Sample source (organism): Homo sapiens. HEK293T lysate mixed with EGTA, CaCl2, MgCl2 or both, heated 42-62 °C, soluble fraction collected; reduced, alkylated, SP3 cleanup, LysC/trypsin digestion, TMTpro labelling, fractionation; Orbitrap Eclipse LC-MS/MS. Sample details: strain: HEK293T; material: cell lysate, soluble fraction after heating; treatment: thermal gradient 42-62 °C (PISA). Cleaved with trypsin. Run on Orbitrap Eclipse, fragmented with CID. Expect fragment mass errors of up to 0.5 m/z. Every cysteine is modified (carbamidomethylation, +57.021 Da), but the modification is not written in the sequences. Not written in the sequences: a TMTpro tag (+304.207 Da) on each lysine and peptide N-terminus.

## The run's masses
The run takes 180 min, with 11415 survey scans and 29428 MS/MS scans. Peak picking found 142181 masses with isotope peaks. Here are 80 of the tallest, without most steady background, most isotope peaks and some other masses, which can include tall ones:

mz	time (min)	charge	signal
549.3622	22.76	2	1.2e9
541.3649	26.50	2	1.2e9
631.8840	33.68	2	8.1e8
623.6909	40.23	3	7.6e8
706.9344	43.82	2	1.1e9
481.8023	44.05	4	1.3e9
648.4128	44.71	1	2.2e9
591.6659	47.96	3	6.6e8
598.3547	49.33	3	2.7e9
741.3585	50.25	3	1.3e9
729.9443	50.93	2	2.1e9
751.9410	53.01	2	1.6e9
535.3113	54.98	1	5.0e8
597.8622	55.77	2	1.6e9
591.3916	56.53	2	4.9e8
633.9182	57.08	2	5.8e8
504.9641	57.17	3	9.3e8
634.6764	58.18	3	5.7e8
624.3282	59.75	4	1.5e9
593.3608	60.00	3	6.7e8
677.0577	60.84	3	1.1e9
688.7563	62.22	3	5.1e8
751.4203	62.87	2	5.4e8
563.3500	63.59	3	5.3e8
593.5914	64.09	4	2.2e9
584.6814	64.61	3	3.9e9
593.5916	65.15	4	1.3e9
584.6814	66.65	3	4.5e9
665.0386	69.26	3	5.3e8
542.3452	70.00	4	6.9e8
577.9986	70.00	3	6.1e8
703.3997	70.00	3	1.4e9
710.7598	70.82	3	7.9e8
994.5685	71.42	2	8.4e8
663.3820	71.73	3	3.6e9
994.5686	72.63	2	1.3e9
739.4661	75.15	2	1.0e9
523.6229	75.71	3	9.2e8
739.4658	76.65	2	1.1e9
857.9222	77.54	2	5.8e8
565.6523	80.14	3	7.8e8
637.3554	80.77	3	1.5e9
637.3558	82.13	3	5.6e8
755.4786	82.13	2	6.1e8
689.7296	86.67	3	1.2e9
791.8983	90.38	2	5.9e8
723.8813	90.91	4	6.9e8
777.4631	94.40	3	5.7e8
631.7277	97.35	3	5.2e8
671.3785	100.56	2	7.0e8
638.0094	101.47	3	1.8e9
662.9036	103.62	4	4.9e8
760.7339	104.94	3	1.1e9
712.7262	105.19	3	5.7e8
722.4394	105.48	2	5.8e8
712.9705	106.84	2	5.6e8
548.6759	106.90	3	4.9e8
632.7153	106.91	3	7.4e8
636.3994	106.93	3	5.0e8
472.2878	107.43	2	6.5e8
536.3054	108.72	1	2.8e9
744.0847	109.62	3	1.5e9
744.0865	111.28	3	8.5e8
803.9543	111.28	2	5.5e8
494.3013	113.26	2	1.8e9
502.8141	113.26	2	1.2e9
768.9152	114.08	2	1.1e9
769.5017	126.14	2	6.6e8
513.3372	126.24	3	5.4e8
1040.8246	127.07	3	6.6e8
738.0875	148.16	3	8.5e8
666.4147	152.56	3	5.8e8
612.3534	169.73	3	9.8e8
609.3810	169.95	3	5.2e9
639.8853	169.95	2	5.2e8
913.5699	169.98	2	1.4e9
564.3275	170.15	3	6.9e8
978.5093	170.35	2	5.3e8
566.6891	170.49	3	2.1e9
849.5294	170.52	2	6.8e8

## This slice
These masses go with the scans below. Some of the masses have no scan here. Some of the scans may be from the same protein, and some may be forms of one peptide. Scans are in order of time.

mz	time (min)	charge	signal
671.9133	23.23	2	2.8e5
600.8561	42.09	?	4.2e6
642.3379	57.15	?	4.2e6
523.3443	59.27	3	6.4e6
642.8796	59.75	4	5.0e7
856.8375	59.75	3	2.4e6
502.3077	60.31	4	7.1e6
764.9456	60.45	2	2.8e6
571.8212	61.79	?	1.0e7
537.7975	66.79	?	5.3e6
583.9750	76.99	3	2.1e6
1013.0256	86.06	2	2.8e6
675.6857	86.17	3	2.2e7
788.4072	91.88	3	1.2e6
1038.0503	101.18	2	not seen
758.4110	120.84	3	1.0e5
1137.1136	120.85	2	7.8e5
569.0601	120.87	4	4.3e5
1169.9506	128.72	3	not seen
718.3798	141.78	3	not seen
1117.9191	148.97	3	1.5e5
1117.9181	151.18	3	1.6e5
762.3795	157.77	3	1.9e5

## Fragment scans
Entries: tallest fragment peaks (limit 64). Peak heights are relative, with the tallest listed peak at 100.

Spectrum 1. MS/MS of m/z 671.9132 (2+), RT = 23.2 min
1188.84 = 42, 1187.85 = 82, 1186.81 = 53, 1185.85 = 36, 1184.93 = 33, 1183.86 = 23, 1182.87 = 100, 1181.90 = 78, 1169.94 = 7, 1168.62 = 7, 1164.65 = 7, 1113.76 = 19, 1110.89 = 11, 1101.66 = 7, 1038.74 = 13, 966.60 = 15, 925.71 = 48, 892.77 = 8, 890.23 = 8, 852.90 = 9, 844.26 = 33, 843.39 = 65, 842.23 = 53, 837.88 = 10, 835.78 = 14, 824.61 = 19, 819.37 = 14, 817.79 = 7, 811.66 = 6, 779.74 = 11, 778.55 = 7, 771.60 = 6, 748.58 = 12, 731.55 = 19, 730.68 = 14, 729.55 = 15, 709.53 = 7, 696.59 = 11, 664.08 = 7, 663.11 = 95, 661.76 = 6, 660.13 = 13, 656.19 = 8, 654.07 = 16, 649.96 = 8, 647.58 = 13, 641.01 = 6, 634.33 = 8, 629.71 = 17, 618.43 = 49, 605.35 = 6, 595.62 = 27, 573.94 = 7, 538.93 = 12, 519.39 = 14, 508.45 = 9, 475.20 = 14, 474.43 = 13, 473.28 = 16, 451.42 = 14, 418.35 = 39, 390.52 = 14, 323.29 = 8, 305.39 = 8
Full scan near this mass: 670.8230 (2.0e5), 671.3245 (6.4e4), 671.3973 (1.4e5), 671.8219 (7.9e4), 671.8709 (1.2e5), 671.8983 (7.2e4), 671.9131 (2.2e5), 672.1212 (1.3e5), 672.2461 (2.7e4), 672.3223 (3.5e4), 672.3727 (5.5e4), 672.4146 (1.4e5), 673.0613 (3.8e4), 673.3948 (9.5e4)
Peak identities: 390.52 -> a1, 418.35 -> b1, 451.42 -> y1, 508.45 -> y2, 519.39 -> b2, 595.62 -> y3, 647.58 -> b3, 663.11 -> prec-H2O++, 696.59 -> y4, 731.55 -> b4-NH3, 748.58 -> b4, 824.61 -> y5, 835.78 -> b5, 892.77 -> b6, 925.71 -> y6
Rank 1: LTQTSGK
Assignment confidence: almost certain, 99%
Other possibilities: none found
Protein: Proliferation marker protein Ki-67 (MKI67, P46013)

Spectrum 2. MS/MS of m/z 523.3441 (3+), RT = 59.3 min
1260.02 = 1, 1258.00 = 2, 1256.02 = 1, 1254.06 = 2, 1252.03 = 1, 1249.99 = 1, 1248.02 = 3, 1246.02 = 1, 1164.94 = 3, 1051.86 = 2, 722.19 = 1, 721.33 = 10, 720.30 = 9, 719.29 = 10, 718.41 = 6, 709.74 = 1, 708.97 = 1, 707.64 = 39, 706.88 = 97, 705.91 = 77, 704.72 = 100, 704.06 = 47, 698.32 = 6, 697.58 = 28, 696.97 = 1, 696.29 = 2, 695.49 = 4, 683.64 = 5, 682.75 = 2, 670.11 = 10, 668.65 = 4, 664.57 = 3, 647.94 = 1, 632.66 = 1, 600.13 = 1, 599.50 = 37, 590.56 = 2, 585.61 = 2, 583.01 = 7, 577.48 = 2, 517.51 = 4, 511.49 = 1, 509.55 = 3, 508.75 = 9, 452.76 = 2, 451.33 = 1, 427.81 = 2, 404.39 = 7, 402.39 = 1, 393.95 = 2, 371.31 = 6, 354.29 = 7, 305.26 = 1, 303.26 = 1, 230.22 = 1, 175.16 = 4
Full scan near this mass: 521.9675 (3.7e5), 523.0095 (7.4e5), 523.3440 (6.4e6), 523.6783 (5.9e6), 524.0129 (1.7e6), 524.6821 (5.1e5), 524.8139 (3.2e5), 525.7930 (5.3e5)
Peak identities: 175.16 -> y1, 354.29 -> y3-NH3, 371.31 -> y3, 404.39 -> b1, 583.01 -> y7++, 590.56 -> b5-H2O++, 599.50 -> b5++, 664.57 -> b3, 697.58 -> b7++, 1164.94 -> y7
Rank 1: VIFTKPVR
Assignment confidence: highly likely, 90%
Other possibilities: none found
Protein: U5 small nuclear ribonucleoprotein TSSC4 (TSSC4, Q9Y5U2)

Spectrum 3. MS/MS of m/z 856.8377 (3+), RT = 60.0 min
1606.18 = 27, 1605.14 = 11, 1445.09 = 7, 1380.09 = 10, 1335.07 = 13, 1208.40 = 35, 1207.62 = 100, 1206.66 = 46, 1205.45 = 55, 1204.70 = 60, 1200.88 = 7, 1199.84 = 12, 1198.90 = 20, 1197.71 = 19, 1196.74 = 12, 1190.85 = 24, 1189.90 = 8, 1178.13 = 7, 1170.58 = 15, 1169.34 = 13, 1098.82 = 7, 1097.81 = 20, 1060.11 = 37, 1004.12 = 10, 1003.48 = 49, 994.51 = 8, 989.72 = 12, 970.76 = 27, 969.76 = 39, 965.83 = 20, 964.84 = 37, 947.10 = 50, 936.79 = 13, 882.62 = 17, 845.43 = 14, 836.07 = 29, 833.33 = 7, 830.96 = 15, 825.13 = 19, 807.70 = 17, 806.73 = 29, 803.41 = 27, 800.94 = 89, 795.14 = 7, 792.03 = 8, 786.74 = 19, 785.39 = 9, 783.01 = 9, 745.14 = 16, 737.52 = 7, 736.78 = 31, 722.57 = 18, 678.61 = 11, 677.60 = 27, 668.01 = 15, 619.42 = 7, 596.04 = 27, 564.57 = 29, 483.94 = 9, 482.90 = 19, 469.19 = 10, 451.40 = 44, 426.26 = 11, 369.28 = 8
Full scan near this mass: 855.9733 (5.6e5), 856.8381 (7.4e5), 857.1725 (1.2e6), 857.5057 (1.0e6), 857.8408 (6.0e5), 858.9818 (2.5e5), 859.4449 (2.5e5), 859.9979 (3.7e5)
Peak identities: 369.28 -> b1++, 451.40 -> y1, 482.90 -> b3++, 564.57 -> y2, 596.04 -> b5++, 668.01 -> b7++, 677.60 -> y3, 678.61 -> y3 isotope, 736.78 -> b8++, 737.52 -> b1, 800.94 -> b9++, 803.41 -> y11++, 806.73 -> y4, 807.70 -> y4 isotope, 936.79 -> a3, 964.84 -> b3, 965.83 -> b3 isotope, 969.76 -> y5, 970.76 -> y5 isotope, 1003.48 -> b12++, 1097.81 -> y6, 1098.82 -> y6 isotope, 1190.85 -> b5, 1335.07 -> b7, 1605.14 -> y11
Rank 1: KNIPEGSHQYELLK
Assignment confidence: almost certain, 99%
Other possibilities: none found
Protein: MOB kinase activator 1A (MOB1A, Q9H8S9) (or a close relative)

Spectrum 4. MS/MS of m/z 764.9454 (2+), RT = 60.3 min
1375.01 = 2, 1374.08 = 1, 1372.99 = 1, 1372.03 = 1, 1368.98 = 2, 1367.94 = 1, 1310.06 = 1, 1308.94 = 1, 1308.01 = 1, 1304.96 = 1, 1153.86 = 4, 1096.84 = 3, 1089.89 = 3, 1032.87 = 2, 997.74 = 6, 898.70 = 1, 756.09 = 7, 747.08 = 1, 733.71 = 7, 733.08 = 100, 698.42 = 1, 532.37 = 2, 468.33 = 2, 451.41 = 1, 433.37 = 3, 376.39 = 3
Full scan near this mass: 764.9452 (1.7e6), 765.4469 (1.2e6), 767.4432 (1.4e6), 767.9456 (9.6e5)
Peak identities: 376.39 -> b1, 433.37 -> b2, 532.37 -> y4, 756.09 -> prec-H2O++, 898.70 -> b7, 997.74 -> b8, 1096.84 -> y10, 1153.86 -> y11
Rank 1: AGPPASIVPLM(ox)R
Assignment confidence: highly likely, 90%
Other possibilities: none found
Protein: Serine/threonine-protein kinase PAK 4 (PAK4, O96013)

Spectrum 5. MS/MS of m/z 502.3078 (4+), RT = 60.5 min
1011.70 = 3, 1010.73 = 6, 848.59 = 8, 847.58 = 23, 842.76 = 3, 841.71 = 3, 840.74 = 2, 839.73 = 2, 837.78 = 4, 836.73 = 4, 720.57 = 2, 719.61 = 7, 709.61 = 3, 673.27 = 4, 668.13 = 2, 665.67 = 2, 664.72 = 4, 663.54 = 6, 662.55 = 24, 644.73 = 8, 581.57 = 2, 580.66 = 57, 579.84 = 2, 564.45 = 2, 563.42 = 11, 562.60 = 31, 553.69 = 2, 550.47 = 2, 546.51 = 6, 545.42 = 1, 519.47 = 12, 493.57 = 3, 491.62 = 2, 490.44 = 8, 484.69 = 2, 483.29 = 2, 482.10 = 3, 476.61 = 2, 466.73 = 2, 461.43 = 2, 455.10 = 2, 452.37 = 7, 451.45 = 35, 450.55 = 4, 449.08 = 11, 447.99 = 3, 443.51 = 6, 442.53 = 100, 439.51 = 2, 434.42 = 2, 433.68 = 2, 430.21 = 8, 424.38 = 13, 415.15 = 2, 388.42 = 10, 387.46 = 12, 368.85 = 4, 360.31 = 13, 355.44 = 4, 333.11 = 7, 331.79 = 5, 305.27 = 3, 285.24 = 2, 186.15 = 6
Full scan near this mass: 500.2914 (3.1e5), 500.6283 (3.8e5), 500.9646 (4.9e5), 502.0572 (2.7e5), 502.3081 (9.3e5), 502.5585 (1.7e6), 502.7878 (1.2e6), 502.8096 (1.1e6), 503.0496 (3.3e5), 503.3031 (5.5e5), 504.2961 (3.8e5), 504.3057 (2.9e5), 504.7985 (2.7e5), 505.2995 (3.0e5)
Peak identities: 360.31 -> b4++, 387.46 -> y4+++, 424.38 -> b5++, 442.53 -> y2++, 449.08 -> y6+++, 451.45 -> y1, 452.37 -> y1 isotope, 562.60 -> b7++, 580.66 -> y4++, 644.73 -> y5++, 662.55 -> b3, 663.54 -> b3 isotope, 673.27 -> y6++, 719.61 -> b4, 720.57 -> b4 isotope, 847.58 -> b5, 848.59 -> b5 isotope, 1010.73 -> b6, 1011.70 -> b6 isotope
Rank 1: EEVGQYLKK
Assignment confidence: almost certain, 99%
Other possibilities: none found
Protein: Putative peptidyl-tRNA hydrolase PTRHD1 (PTRHD1, Q6GMV3)

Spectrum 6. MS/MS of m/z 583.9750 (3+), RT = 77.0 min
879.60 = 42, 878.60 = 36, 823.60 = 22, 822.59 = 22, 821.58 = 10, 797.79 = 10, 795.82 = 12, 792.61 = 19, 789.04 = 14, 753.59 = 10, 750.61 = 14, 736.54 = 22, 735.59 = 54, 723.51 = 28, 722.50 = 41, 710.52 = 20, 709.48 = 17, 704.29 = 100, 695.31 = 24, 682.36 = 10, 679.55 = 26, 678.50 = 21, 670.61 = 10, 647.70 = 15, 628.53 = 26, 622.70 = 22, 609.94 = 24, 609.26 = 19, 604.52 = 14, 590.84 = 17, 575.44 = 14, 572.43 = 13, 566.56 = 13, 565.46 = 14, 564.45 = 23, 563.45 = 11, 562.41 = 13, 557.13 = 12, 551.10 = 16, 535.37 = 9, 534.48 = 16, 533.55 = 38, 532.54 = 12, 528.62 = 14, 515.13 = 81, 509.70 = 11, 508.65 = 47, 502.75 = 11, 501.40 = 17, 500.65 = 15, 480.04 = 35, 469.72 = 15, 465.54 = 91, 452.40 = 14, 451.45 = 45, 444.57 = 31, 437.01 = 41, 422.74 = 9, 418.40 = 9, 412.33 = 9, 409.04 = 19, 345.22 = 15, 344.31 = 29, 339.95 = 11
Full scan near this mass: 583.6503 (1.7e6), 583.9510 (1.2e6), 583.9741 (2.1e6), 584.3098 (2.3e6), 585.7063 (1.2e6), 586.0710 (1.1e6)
Peak identities: 418.40 -> b1, 437.01 -> b5++, 465.54 -> b6++, 508.65 -> y9++, 515.13 -> b7++, 533.55 -> b2, 604.52 -> b3, 609.26 -> b9++ or y11++, 722.50 -> y6, 735.59 -> b4, 736.54 -> b4 isotope, 821.58 -> y7, 878.60 -> y8
Rank 1: IDAMHGVMGPYVR
Assignment confidence: almost certain, 99%
Other possibilities: none found
Protein: Phosphoglucomutase-like protein 5 (PGM5, Q15124)

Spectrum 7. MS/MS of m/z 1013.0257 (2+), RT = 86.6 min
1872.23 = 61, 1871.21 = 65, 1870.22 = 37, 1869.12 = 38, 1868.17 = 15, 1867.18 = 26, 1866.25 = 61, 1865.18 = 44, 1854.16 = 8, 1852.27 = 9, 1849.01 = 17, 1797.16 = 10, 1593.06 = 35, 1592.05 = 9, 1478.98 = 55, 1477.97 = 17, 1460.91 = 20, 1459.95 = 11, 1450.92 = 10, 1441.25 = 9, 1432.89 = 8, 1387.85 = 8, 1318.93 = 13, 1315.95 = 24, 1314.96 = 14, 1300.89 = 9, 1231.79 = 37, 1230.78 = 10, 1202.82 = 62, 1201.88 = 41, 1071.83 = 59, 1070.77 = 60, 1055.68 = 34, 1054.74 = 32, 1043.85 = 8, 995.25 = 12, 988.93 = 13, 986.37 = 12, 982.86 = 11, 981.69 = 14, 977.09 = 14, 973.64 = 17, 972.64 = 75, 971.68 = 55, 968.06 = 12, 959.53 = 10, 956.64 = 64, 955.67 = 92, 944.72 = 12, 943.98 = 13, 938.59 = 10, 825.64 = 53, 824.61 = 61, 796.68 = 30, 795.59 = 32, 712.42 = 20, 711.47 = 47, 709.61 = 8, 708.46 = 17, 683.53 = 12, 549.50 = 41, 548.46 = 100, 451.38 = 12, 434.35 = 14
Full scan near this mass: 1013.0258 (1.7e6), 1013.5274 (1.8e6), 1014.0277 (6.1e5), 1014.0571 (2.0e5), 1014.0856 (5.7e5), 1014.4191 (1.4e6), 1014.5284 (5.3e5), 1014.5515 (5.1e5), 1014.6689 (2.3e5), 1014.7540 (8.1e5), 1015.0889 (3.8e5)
Peak identities: 434.35 -> b1, 451.38 -> y1, 548.46 -> b2 or y2, 683.53 -> a3, 708.46 -> y3, 709.61 -> y3 isotope, 711.47 -> b3, 712.42 -> b3 isotope, 795.59 -> y4, 824.61 -> b4, 938.59 -> y5-NH3, 955.67 -> y5, 956.64 -> y5 isotope, 971.68 -> b5, 1054.74 -> y6, 1070.77 -> b6, 1201.88 -> y7, 1230.78 -> b7, 1314.96 -> y8, 1459.95 -> y9-H2O or b9-H2O, 1460.91 -> y9-NH3, 1477.97 -> y9, 1592.05 -> y10
Rank 1: ENYLFVCSCPK
Assignment confidence: almost certain, 99%
Other possibilities: none found
Protein: Protein-lysine N-trimethyltransferase SMYD5 (SMYD5, Q6GMV2)

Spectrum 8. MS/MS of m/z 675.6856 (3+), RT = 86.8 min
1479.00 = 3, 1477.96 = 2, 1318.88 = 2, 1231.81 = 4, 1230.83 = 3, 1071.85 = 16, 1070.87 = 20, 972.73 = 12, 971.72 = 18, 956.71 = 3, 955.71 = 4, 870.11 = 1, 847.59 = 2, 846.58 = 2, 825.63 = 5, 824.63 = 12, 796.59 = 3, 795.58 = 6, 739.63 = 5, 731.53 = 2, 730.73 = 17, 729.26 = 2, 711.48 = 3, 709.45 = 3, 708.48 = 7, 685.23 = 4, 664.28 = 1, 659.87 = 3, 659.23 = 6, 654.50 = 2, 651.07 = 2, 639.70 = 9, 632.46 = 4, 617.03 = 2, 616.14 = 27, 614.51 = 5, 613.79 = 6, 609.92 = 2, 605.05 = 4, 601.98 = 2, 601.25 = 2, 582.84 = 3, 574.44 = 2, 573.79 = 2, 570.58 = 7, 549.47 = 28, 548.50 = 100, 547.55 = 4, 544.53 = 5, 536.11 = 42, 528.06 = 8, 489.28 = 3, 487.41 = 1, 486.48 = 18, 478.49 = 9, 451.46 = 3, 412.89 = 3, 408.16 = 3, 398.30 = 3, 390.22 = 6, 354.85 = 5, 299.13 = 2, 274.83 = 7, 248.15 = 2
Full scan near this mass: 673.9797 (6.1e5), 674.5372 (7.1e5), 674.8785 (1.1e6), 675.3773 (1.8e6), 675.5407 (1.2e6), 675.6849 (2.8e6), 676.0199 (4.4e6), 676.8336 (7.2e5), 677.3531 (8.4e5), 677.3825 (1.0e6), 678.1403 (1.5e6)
Same neutral mass as scan 7, in a different charge state and at about the same time. Recurring here: scan 7's b4, b5, b6, b7, y1, y3, y4 and y5.
Peak identities: 354.85 -> y3++, 398.30 -> y4++, 451.46 -> y1, 478.49 -> y5++, 486.48 -> b5++, 528.06 -> y6++, 536.11 -> b6++, 548.50 -> y2 or b2, 616.14 -> b7++, 708.48 -> y3, 709.45 -> y3 isotope, 711.48 -> b3, 730.73 -> b9-H2O++ or y9-H2O++, 795.58 -> y4, 824.63 -> b4, 825.63 -> b4 isotope, 955.71 -> y5, 956.71 -> y5 isotope, 971.72 -> b5, 972.73 -> b5 isotope, 1070.87 -> b6, 1071.85 -> b6 isotope, 1230.83 -> b7
Rank 1: ENYLFVCSCPK
Assignment confidence: almost certain, 99%
Other possibilities: none found
Protein: Protein-lysine N-trimethyltransferase SMYD5 (SMYD5, Q6GMV2)

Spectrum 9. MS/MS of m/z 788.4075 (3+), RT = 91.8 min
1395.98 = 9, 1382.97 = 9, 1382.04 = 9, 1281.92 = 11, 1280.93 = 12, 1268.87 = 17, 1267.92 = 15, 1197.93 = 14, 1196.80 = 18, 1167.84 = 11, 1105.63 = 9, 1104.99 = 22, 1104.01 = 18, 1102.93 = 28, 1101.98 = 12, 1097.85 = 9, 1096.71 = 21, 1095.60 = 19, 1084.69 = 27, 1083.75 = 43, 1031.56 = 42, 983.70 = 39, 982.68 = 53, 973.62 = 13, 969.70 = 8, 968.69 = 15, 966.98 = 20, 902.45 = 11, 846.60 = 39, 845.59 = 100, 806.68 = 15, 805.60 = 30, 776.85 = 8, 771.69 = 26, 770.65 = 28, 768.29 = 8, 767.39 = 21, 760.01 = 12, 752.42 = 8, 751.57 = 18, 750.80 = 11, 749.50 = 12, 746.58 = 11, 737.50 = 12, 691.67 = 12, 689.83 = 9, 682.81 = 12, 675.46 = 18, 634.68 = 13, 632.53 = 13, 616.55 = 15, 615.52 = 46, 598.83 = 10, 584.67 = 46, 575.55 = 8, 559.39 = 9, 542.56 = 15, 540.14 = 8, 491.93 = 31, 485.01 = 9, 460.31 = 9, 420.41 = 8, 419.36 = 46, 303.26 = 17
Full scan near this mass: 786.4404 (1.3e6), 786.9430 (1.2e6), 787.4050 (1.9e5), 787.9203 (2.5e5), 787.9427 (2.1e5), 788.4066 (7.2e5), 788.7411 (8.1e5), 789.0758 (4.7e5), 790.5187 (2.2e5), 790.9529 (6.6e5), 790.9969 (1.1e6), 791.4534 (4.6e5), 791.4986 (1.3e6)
Peak identities: 303.26 -> y2, 419.36 -> b1, 420.41 -> b1 isotope, 491.93 -> y8++, 542.56 -> y9++, 584.67 -> b7++, 598.83 -> y10++, 615.52 -> b3, 616.55 -> b3 isotope, 634.68 -> y11++, 675.46 -> y5, 691.67 -> b9++, 760.01 -> b10++, 805.60 -> b4, 806.68 -> b4 isotope, 845.59 -> y7, 846.60 -> y7 isotope, 902.45 -> b13++, 966.98 -> b14++, 968.69 -> b5, 969.70 -> b5 isotope, 982.68 -> y8, 983.70 -> y8 isotope, 1083.75 -> y9, 1084.69 -> y9 isotope, 1096.71 -> b6, 1097.85 -> b6 isotope, 1167.84 -> b7, 1196.80 -> y10, 1197.93 -> y10 isotope, 1267.92 -> y11, 1280.93 -> b8, 1281.92 -> b8 isotope, 1395.98 -> y12
Rank 1: NPVW(kyn)YQALTHGLNEEQR
Assignment confidence: highly likely, 90%
Other possibilities: none found
Protein: Importin-7 (IPO7, O95373)

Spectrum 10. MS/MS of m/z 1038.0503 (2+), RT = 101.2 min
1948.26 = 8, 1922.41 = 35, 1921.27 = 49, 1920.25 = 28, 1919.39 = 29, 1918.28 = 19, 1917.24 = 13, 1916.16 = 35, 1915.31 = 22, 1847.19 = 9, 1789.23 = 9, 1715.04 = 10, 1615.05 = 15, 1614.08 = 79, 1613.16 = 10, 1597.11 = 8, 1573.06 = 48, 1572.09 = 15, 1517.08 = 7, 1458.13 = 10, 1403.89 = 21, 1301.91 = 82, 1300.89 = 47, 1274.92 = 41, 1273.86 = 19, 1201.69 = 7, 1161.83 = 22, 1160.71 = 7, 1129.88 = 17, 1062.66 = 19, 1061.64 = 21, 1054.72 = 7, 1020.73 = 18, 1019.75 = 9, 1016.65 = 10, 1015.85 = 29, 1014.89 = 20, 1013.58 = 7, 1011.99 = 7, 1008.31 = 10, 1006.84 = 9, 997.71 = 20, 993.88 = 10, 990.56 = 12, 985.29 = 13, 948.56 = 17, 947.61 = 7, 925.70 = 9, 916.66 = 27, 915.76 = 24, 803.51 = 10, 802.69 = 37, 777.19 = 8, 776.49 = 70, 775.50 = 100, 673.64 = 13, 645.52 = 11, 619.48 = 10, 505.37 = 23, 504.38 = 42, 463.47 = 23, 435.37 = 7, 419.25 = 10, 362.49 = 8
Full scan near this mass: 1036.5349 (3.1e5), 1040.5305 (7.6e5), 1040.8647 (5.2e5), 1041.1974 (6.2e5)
Peak identities: 362.49 -> b1, 435.37 -> a2, 463.47 -> b2, 504.38 -> y4, 619.48 -> y5, 645.52 -> a4, 673.64 -> b4, 775.50 -> y7, 802.69 -> b5, 803.51 -> b5 isotope, 915.76 -> b6, 947.61 -> y9, 1014.89 -> b7, 1061.64 -> y10, 1160.71 -> y11, 1273.86 -> y12, 1300.89 -> b10, 1572.09 -> b13, 1613.16 -> y15
Rank 1: GTPLELVNGDGVDSEIR
Assignment confidence: almost certain, 99%
Other possibilities: none found
Protein: Phosphatidylinositol 4-kinase beta (PI4KB, Q9UBF8)

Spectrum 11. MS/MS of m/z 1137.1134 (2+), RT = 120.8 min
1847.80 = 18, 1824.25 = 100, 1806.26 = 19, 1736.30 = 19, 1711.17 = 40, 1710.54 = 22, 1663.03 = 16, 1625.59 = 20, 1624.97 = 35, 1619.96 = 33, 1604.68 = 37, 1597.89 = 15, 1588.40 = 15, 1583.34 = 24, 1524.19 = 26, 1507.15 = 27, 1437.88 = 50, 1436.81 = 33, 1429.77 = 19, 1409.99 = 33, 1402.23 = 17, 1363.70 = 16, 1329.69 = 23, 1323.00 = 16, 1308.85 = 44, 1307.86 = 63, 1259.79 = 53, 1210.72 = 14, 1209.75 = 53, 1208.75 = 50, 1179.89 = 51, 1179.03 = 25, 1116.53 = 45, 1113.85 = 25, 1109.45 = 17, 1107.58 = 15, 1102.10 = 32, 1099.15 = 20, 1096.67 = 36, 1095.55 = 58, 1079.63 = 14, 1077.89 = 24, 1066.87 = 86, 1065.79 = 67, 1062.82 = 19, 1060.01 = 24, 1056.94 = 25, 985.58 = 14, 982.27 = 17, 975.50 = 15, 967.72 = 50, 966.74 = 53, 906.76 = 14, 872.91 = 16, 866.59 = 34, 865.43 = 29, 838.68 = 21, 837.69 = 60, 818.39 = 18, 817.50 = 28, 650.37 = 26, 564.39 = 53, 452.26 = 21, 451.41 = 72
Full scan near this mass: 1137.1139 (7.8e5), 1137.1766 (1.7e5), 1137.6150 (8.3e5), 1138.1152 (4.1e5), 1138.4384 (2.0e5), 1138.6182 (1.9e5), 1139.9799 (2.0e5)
Peak identities: 451.41 -> y1, 452.26 -> y1 isotope, 564.39 -> y2, 650.37 -> b3, 837.69 -> y4, 838.68 -> y4 isotope, 865.43 -> b5, 966.74 -> y5, 1065.79 -> y6, 1095.55 -> b7, 1096.67 -> b7 isotope, 1179.03 -> y7, 1208.75 -> b8, 1307.86 -> y8, 1308.85 -> y8 isotope, 1436.81 -> b10
Rank 1: SEETNTEIVECILK
Assignment confidence: almost certain, 99%
Other possibilities: none found
Protein: Proliferation marker protein Ki-67 (MKI67, P46013)

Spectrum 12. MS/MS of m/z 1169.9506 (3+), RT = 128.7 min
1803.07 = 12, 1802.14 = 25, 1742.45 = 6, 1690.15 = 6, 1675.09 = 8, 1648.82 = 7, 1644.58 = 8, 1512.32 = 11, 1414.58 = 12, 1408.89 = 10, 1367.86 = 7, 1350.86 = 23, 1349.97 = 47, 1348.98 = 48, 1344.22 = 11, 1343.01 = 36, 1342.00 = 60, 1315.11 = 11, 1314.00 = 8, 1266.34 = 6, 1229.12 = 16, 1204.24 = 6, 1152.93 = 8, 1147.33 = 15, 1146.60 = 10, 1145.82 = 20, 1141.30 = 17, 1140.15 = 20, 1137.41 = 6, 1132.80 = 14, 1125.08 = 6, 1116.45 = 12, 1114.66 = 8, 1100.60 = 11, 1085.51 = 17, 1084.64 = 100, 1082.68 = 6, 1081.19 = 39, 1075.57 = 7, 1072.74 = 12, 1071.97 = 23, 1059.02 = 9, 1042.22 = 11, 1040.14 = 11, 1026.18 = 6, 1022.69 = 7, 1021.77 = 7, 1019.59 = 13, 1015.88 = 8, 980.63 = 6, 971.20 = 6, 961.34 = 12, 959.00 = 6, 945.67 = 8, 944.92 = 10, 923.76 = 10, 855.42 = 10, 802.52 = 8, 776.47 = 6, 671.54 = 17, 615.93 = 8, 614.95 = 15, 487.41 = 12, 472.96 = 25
Peak identities: 472.96 -> b6++, 487.41 -> y5, 614.95 -> b9++, 671.54 -> y7-H2O or b10++, 923.76 -> y9, 944.92 -> b6, 1071.97 -> b18-H2O++, 1229.12 -> b9, 1314.00 -> a10, 1342.00 -> b10, 1343.01 -> b10 isotope, 1348.98 -> y14, 1349.97 -> y14 isotope, 1690.15 -> b14-H2O
Rank 1: RVVLGDGVQLPPGDYSTTPGGTLFSTTPGGTR
Assignment confidence: highly likely, 90%
Other possibilities: none found
Protein: Eukaryotic translation initiation factor 4E-binding protein 1 (EIF4EBP1, Q13541)

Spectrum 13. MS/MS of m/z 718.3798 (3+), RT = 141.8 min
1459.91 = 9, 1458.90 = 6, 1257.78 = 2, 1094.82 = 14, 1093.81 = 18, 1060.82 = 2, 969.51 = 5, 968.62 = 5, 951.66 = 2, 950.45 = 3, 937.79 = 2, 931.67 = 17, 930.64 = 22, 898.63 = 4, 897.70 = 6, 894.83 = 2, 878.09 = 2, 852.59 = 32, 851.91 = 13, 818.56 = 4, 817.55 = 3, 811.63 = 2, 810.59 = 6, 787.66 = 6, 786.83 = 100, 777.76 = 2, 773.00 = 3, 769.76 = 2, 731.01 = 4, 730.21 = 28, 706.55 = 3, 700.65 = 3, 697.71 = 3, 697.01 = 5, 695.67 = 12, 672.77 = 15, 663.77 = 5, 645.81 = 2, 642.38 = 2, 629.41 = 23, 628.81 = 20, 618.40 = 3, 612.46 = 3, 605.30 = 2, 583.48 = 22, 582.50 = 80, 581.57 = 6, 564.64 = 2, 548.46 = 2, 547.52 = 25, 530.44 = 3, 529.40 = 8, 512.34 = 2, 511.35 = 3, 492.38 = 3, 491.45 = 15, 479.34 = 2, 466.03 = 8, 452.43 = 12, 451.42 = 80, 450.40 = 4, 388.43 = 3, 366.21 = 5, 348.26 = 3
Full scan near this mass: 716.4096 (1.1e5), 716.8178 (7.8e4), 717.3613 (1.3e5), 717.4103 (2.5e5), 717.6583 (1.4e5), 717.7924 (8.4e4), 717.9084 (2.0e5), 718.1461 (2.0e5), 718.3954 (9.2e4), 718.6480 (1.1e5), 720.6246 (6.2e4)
Peak identities: 451.42 -> y1, 452.43 -> y1 isotope, 466.03 -> b5++, 491.45 -> b1, 492.38 -> b1 isotope, 547.52 -> b6++, 582.50 -> y2, 583.48 -> y2 isotope, 612.46 -> y7++, 628.81 -> b7++, 672.77 -> b8++, 695.67 -> y3, 730.21 -> b9++, 786.83 -> b10++, 810.59 -> y4, 811.63 -> y4 isotope, 817.55 -> b4, 851.91 -> b11++, 897.70 -> y5, 898.63 -> y5 isotope, 930.64 -> b5, 931.67 -> b5 isotope, 1060.82 -> y6, 1093.81 -> b6, 1094.82 -> b6 isotope, 1458.90 -> b9
Rank 1: WPNDIYYSDLMK
Assignment confidence: almost certain, 99%
Other possibilities: none found
Protein: Biotin--protein ligase (HLCS, P50747)

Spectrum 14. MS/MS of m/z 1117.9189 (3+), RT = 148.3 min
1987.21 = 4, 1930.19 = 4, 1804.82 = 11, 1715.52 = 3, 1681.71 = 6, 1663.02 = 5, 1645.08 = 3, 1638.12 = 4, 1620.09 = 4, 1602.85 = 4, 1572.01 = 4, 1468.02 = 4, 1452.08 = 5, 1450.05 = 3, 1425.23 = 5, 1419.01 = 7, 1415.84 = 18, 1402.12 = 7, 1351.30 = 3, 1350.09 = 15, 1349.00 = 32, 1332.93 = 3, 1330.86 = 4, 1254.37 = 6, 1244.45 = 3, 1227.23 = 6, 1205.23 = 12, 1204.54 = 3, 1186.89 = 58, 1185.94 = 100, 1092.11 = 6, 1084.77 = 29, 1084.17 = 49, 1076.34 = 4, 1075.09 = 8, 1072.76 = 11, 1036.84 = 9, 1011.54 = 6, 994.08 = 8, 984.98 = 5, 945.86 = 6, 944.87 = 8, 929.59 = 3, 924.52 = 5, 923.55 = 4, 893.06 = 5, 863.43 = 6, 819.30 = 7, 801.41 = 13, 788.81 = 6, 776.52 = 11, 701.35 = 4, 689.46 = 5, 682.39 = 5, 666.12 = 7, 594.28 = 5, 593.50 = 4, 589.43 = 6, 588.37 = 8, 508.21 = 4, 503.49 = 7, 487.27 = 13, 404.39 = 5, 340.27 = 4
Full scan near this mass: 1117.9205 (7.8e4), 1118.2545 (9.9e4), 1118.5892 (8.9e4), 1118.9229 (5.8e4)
Relative to scan 12, the neutral mass is about 156.10 Da lighter. Shared peaks include that scan's y5, y9 and y14. Moved by the same mass: scan 12's b9 to 1072.76 (b8 here), b10 to 1185.94 (b9 here).
Peak identities: 404.39 -> b1, 487.27 -> y5, 503.49 -> b2, 588.37 -> y6, 689.46 -> y7, 776.52 -> y8, 923.55 -> y9, 944.87 -> b7, 945.86 -> b7 isotope, 1036.84 -> y10, 1072.76 -> b8, 1075.09 -> y22-H2O++, 1084.17 -> y22++, 1185.94 -> b9, 1186.89 -> b9 isotope, 1254.37 -> y25++, 1330.86 -> y14-H2O, 1349.00 -> y14, 1350.09 -> y14 isotope, 1419.01 -> b12-H2O, 1425.23 -> y29++, 1450.05 -> y15, 1638.12 -> y17, 1987.21 -> b17-NH3
Rank 1: VVLGDGVQLPPGDYSTTPGGTLFSTTPGGTR
Assignment confidence: almost certain, 99%
Other possibilities: none found
Protein: Eukaryotic translation initiation factor 4E-binding protein 1 (EIF4EBP1, Q13541)

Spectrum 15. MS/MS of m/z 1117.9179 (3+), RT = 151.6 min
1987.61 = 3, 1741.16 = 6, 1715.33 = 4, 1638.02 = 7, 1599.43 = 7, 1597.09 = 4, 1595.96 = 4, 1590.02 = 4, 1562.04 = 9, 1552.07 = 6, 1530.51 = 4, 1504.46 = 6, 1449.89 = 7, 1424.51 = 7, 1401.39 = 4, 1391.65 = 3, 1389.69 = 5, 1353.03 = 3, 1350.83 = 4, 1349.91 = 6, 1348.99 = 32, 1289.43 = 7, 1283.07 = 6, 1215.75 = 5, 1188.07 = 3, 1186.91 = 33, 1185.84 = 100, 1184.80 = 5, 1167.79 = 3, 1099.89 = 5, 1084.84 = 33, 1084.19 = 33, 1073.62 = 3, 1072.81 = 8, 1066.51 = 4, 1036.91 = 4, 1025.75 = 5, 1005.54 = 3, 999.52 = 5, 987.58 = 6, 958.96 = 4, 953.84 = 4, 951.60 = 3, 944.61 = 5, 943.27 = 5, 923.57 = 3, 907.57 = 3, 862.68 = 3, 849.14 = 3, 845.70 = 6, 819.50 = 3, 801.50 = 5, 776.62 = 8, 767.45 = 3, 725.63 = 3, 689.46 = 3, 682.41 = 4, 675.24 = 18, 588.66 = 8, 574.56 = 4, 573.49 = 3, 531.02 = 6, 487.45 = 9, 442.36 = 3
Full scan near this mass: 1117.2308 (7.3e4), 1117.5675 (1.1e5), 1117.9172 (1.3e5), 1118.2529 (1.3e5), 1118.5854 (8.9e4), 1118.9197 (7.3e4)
Same precursor as scan 14, but 3 min later. The peaks in common include scan 14's y5, y7, y8, y9, y14, y15, y17 and y22++.
Peak identities: 487.45 -> y5, 588.66 -> a3, 675.24 -> y14++, 689.46 -> y7, 725.63 -> y15++, 776.62 -> y8, 819.50 -> y17++, 845.70 -> b6, 923.57 -> y9, 943.27 -> b16-H2O++, 1072.81 -> b8, 1073.62 -> b8 isotope, 1084.19 -> y22++, 1167.79 -> b9-H2O, 1185.84 -> b9, 1186.91 -> b9 isotope, 1348.99 -> y14, 1349.91 -> y14 isotope, 1424.51 -> b26-H2O++, 1449.89 -> y15, 1552.07 -> b13, 1638.02 -> y17
Rank 1: VVLGDGVQLPPGDYSTTPGGTLFSTTPGGTR
Assignment confidence: almost certain, 99%
Other possibilities: none found
Protein: Eukaryotic translation initiation factor 4E-binding protein 1 (EIF4EBP1, Q13541)

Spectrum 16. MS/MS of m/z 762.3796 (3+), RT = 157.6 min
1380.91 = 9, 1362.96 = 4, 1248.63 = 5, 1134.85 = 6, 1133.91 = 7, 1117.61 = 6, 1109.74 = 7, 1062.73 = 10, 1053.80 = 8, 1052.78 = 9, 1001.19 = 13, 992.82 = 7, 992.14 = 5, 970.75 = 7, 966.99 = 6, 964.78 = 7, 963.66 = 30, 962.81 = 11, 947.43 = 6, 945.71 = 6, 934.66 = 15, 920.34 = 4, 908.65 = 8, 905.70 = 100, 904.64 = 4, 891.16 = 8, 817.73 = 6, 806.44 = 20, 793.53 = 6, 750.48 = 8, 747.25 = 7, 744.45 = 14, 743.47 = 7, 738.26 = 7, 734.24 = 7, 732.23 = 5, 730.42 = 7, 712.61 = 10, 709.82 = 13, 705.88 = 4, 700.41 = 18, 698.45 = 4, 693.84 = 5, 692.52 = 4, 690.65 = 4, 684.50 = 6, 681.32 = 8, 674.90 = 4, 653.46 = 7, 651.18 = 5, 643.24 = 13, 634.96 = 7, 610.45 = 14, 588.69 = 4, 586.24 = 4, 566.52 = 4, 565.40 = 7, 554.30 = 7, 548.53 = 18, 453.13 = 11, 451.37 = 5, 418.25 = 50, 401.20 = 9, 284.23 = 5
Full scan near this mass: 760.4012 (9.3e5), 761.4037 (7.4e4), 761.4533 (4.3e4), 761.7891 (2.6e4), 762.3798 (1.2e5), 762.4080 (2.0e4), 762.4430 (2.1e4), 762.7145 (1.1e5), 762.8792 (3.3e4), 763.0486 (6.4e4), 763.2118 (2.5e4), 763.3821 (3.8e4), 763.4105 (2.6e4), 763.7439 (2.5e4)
Peak identities: 401.20 -> y4-NH3, 418.25 -> y4, 586.24 -> y6, 610.45 -> b3, 643.24 -> y7, 653.46 -> b10-H2O++, 700.41 -> y8, 793.53 -> b12++, 806.44 -> b5, 905.70 -> b6, 934.66 -> b16++, 1109.74 -> y11, 1380.91 -> y14
Rank 1: FSAPVVPSSFN(deam)FGGPAPGMN
Assignment confidence: highly likely, 85%
Other possibilities: other [less likely, 15%]
Protein: Importin-7 (IPO7, O95373)

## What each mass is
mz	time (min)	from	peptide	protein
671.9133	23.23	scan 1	LTQTSGK	MKI67
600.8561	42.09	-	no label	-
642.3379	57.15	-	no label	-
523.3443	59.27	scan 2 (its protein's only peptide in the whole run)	VIFTKPVR	TSSC4 (rests on one peptide)
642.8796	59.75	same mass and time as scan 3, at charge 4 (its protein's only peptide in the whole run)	KNIPEGSHQYELLK	MOB1A (or a close relative) (rests on one peptide)
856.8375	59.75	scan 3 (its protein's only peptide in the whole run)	KNIPEGSHQYELLK	MOB1A (or a close relative) (rests on one peptide)
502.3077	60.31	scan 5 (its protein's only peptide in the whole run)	EEVGQYLKK	PTRHD1 (rests on one peptide)
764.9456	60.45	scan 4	AGPPASIVPLM(ox)R	PAK4
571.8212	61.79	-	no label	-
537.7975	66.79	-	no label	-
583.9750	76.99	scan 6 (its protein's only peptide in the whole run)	IDAMHGVMGPYVR	PGM5 (rests on one peptide)
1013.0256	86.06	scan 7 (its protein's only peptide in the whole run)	ENYLFVCSCPK	SMYD5 (rests on one peptide)
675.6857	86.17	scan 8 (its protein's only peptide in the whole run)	ENYLFVCSCPK	SMYD5 (rests on one peptide)
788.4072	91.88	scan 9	NPVW(kyn)YQALTHGLNEEQR	IPO7
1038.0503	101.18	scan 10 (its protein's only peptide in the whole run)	GTPLELVNGDGVDSEIR	PI4KB (rests on one peptide)
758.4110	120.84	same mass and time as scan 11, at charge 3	SEETNTEIVECILK	MKI67
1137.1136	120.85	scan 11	SEETNTEIVECILK	MKI67
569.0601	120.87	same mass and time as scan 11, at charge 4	SEETNTEIVECILK	MKI67
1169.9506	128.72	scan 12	RVVLGDGVQLPPGDYSTTPGGTLFSTTPGGTR	EIF4EBP1
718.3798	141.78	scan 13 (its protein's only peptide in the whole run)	WPNDIYYSDLMK	HLCS (rests on one peptide)
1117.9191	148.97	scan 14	VVLGDGVQLPPGDYSTTPGGTLFSTTPGGTR	EIF4EBP1
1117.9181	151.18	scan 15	VVLGDGVQLPPGDYSTTPGGTLFSTTPGGTR	EIF4EBP1
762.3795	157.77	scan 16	FSAPVVPSSFN(deam)FGGPAPGMN	IPO7

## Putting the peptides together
- Scans 1 and 11: 2 peptides of Proliferation marker protein Ki-67 (MKI67, P46013). These scans cover residues 893-906 and 2018-2024 of its 3256 residues.
- Scans 9 and 16: 2 peptides of Importin-7 (IPO7, O95373). These scans cover residues 973-989 and 1019-1038 of its 1038 residues.
- Scans 12, 14 and 15: 2 peptides of Eukaryotic translation initiation factor 4E-binding protein 1 (EIF4EBP1, Q13541). These scans cover residues 20-51 of its 118 residues.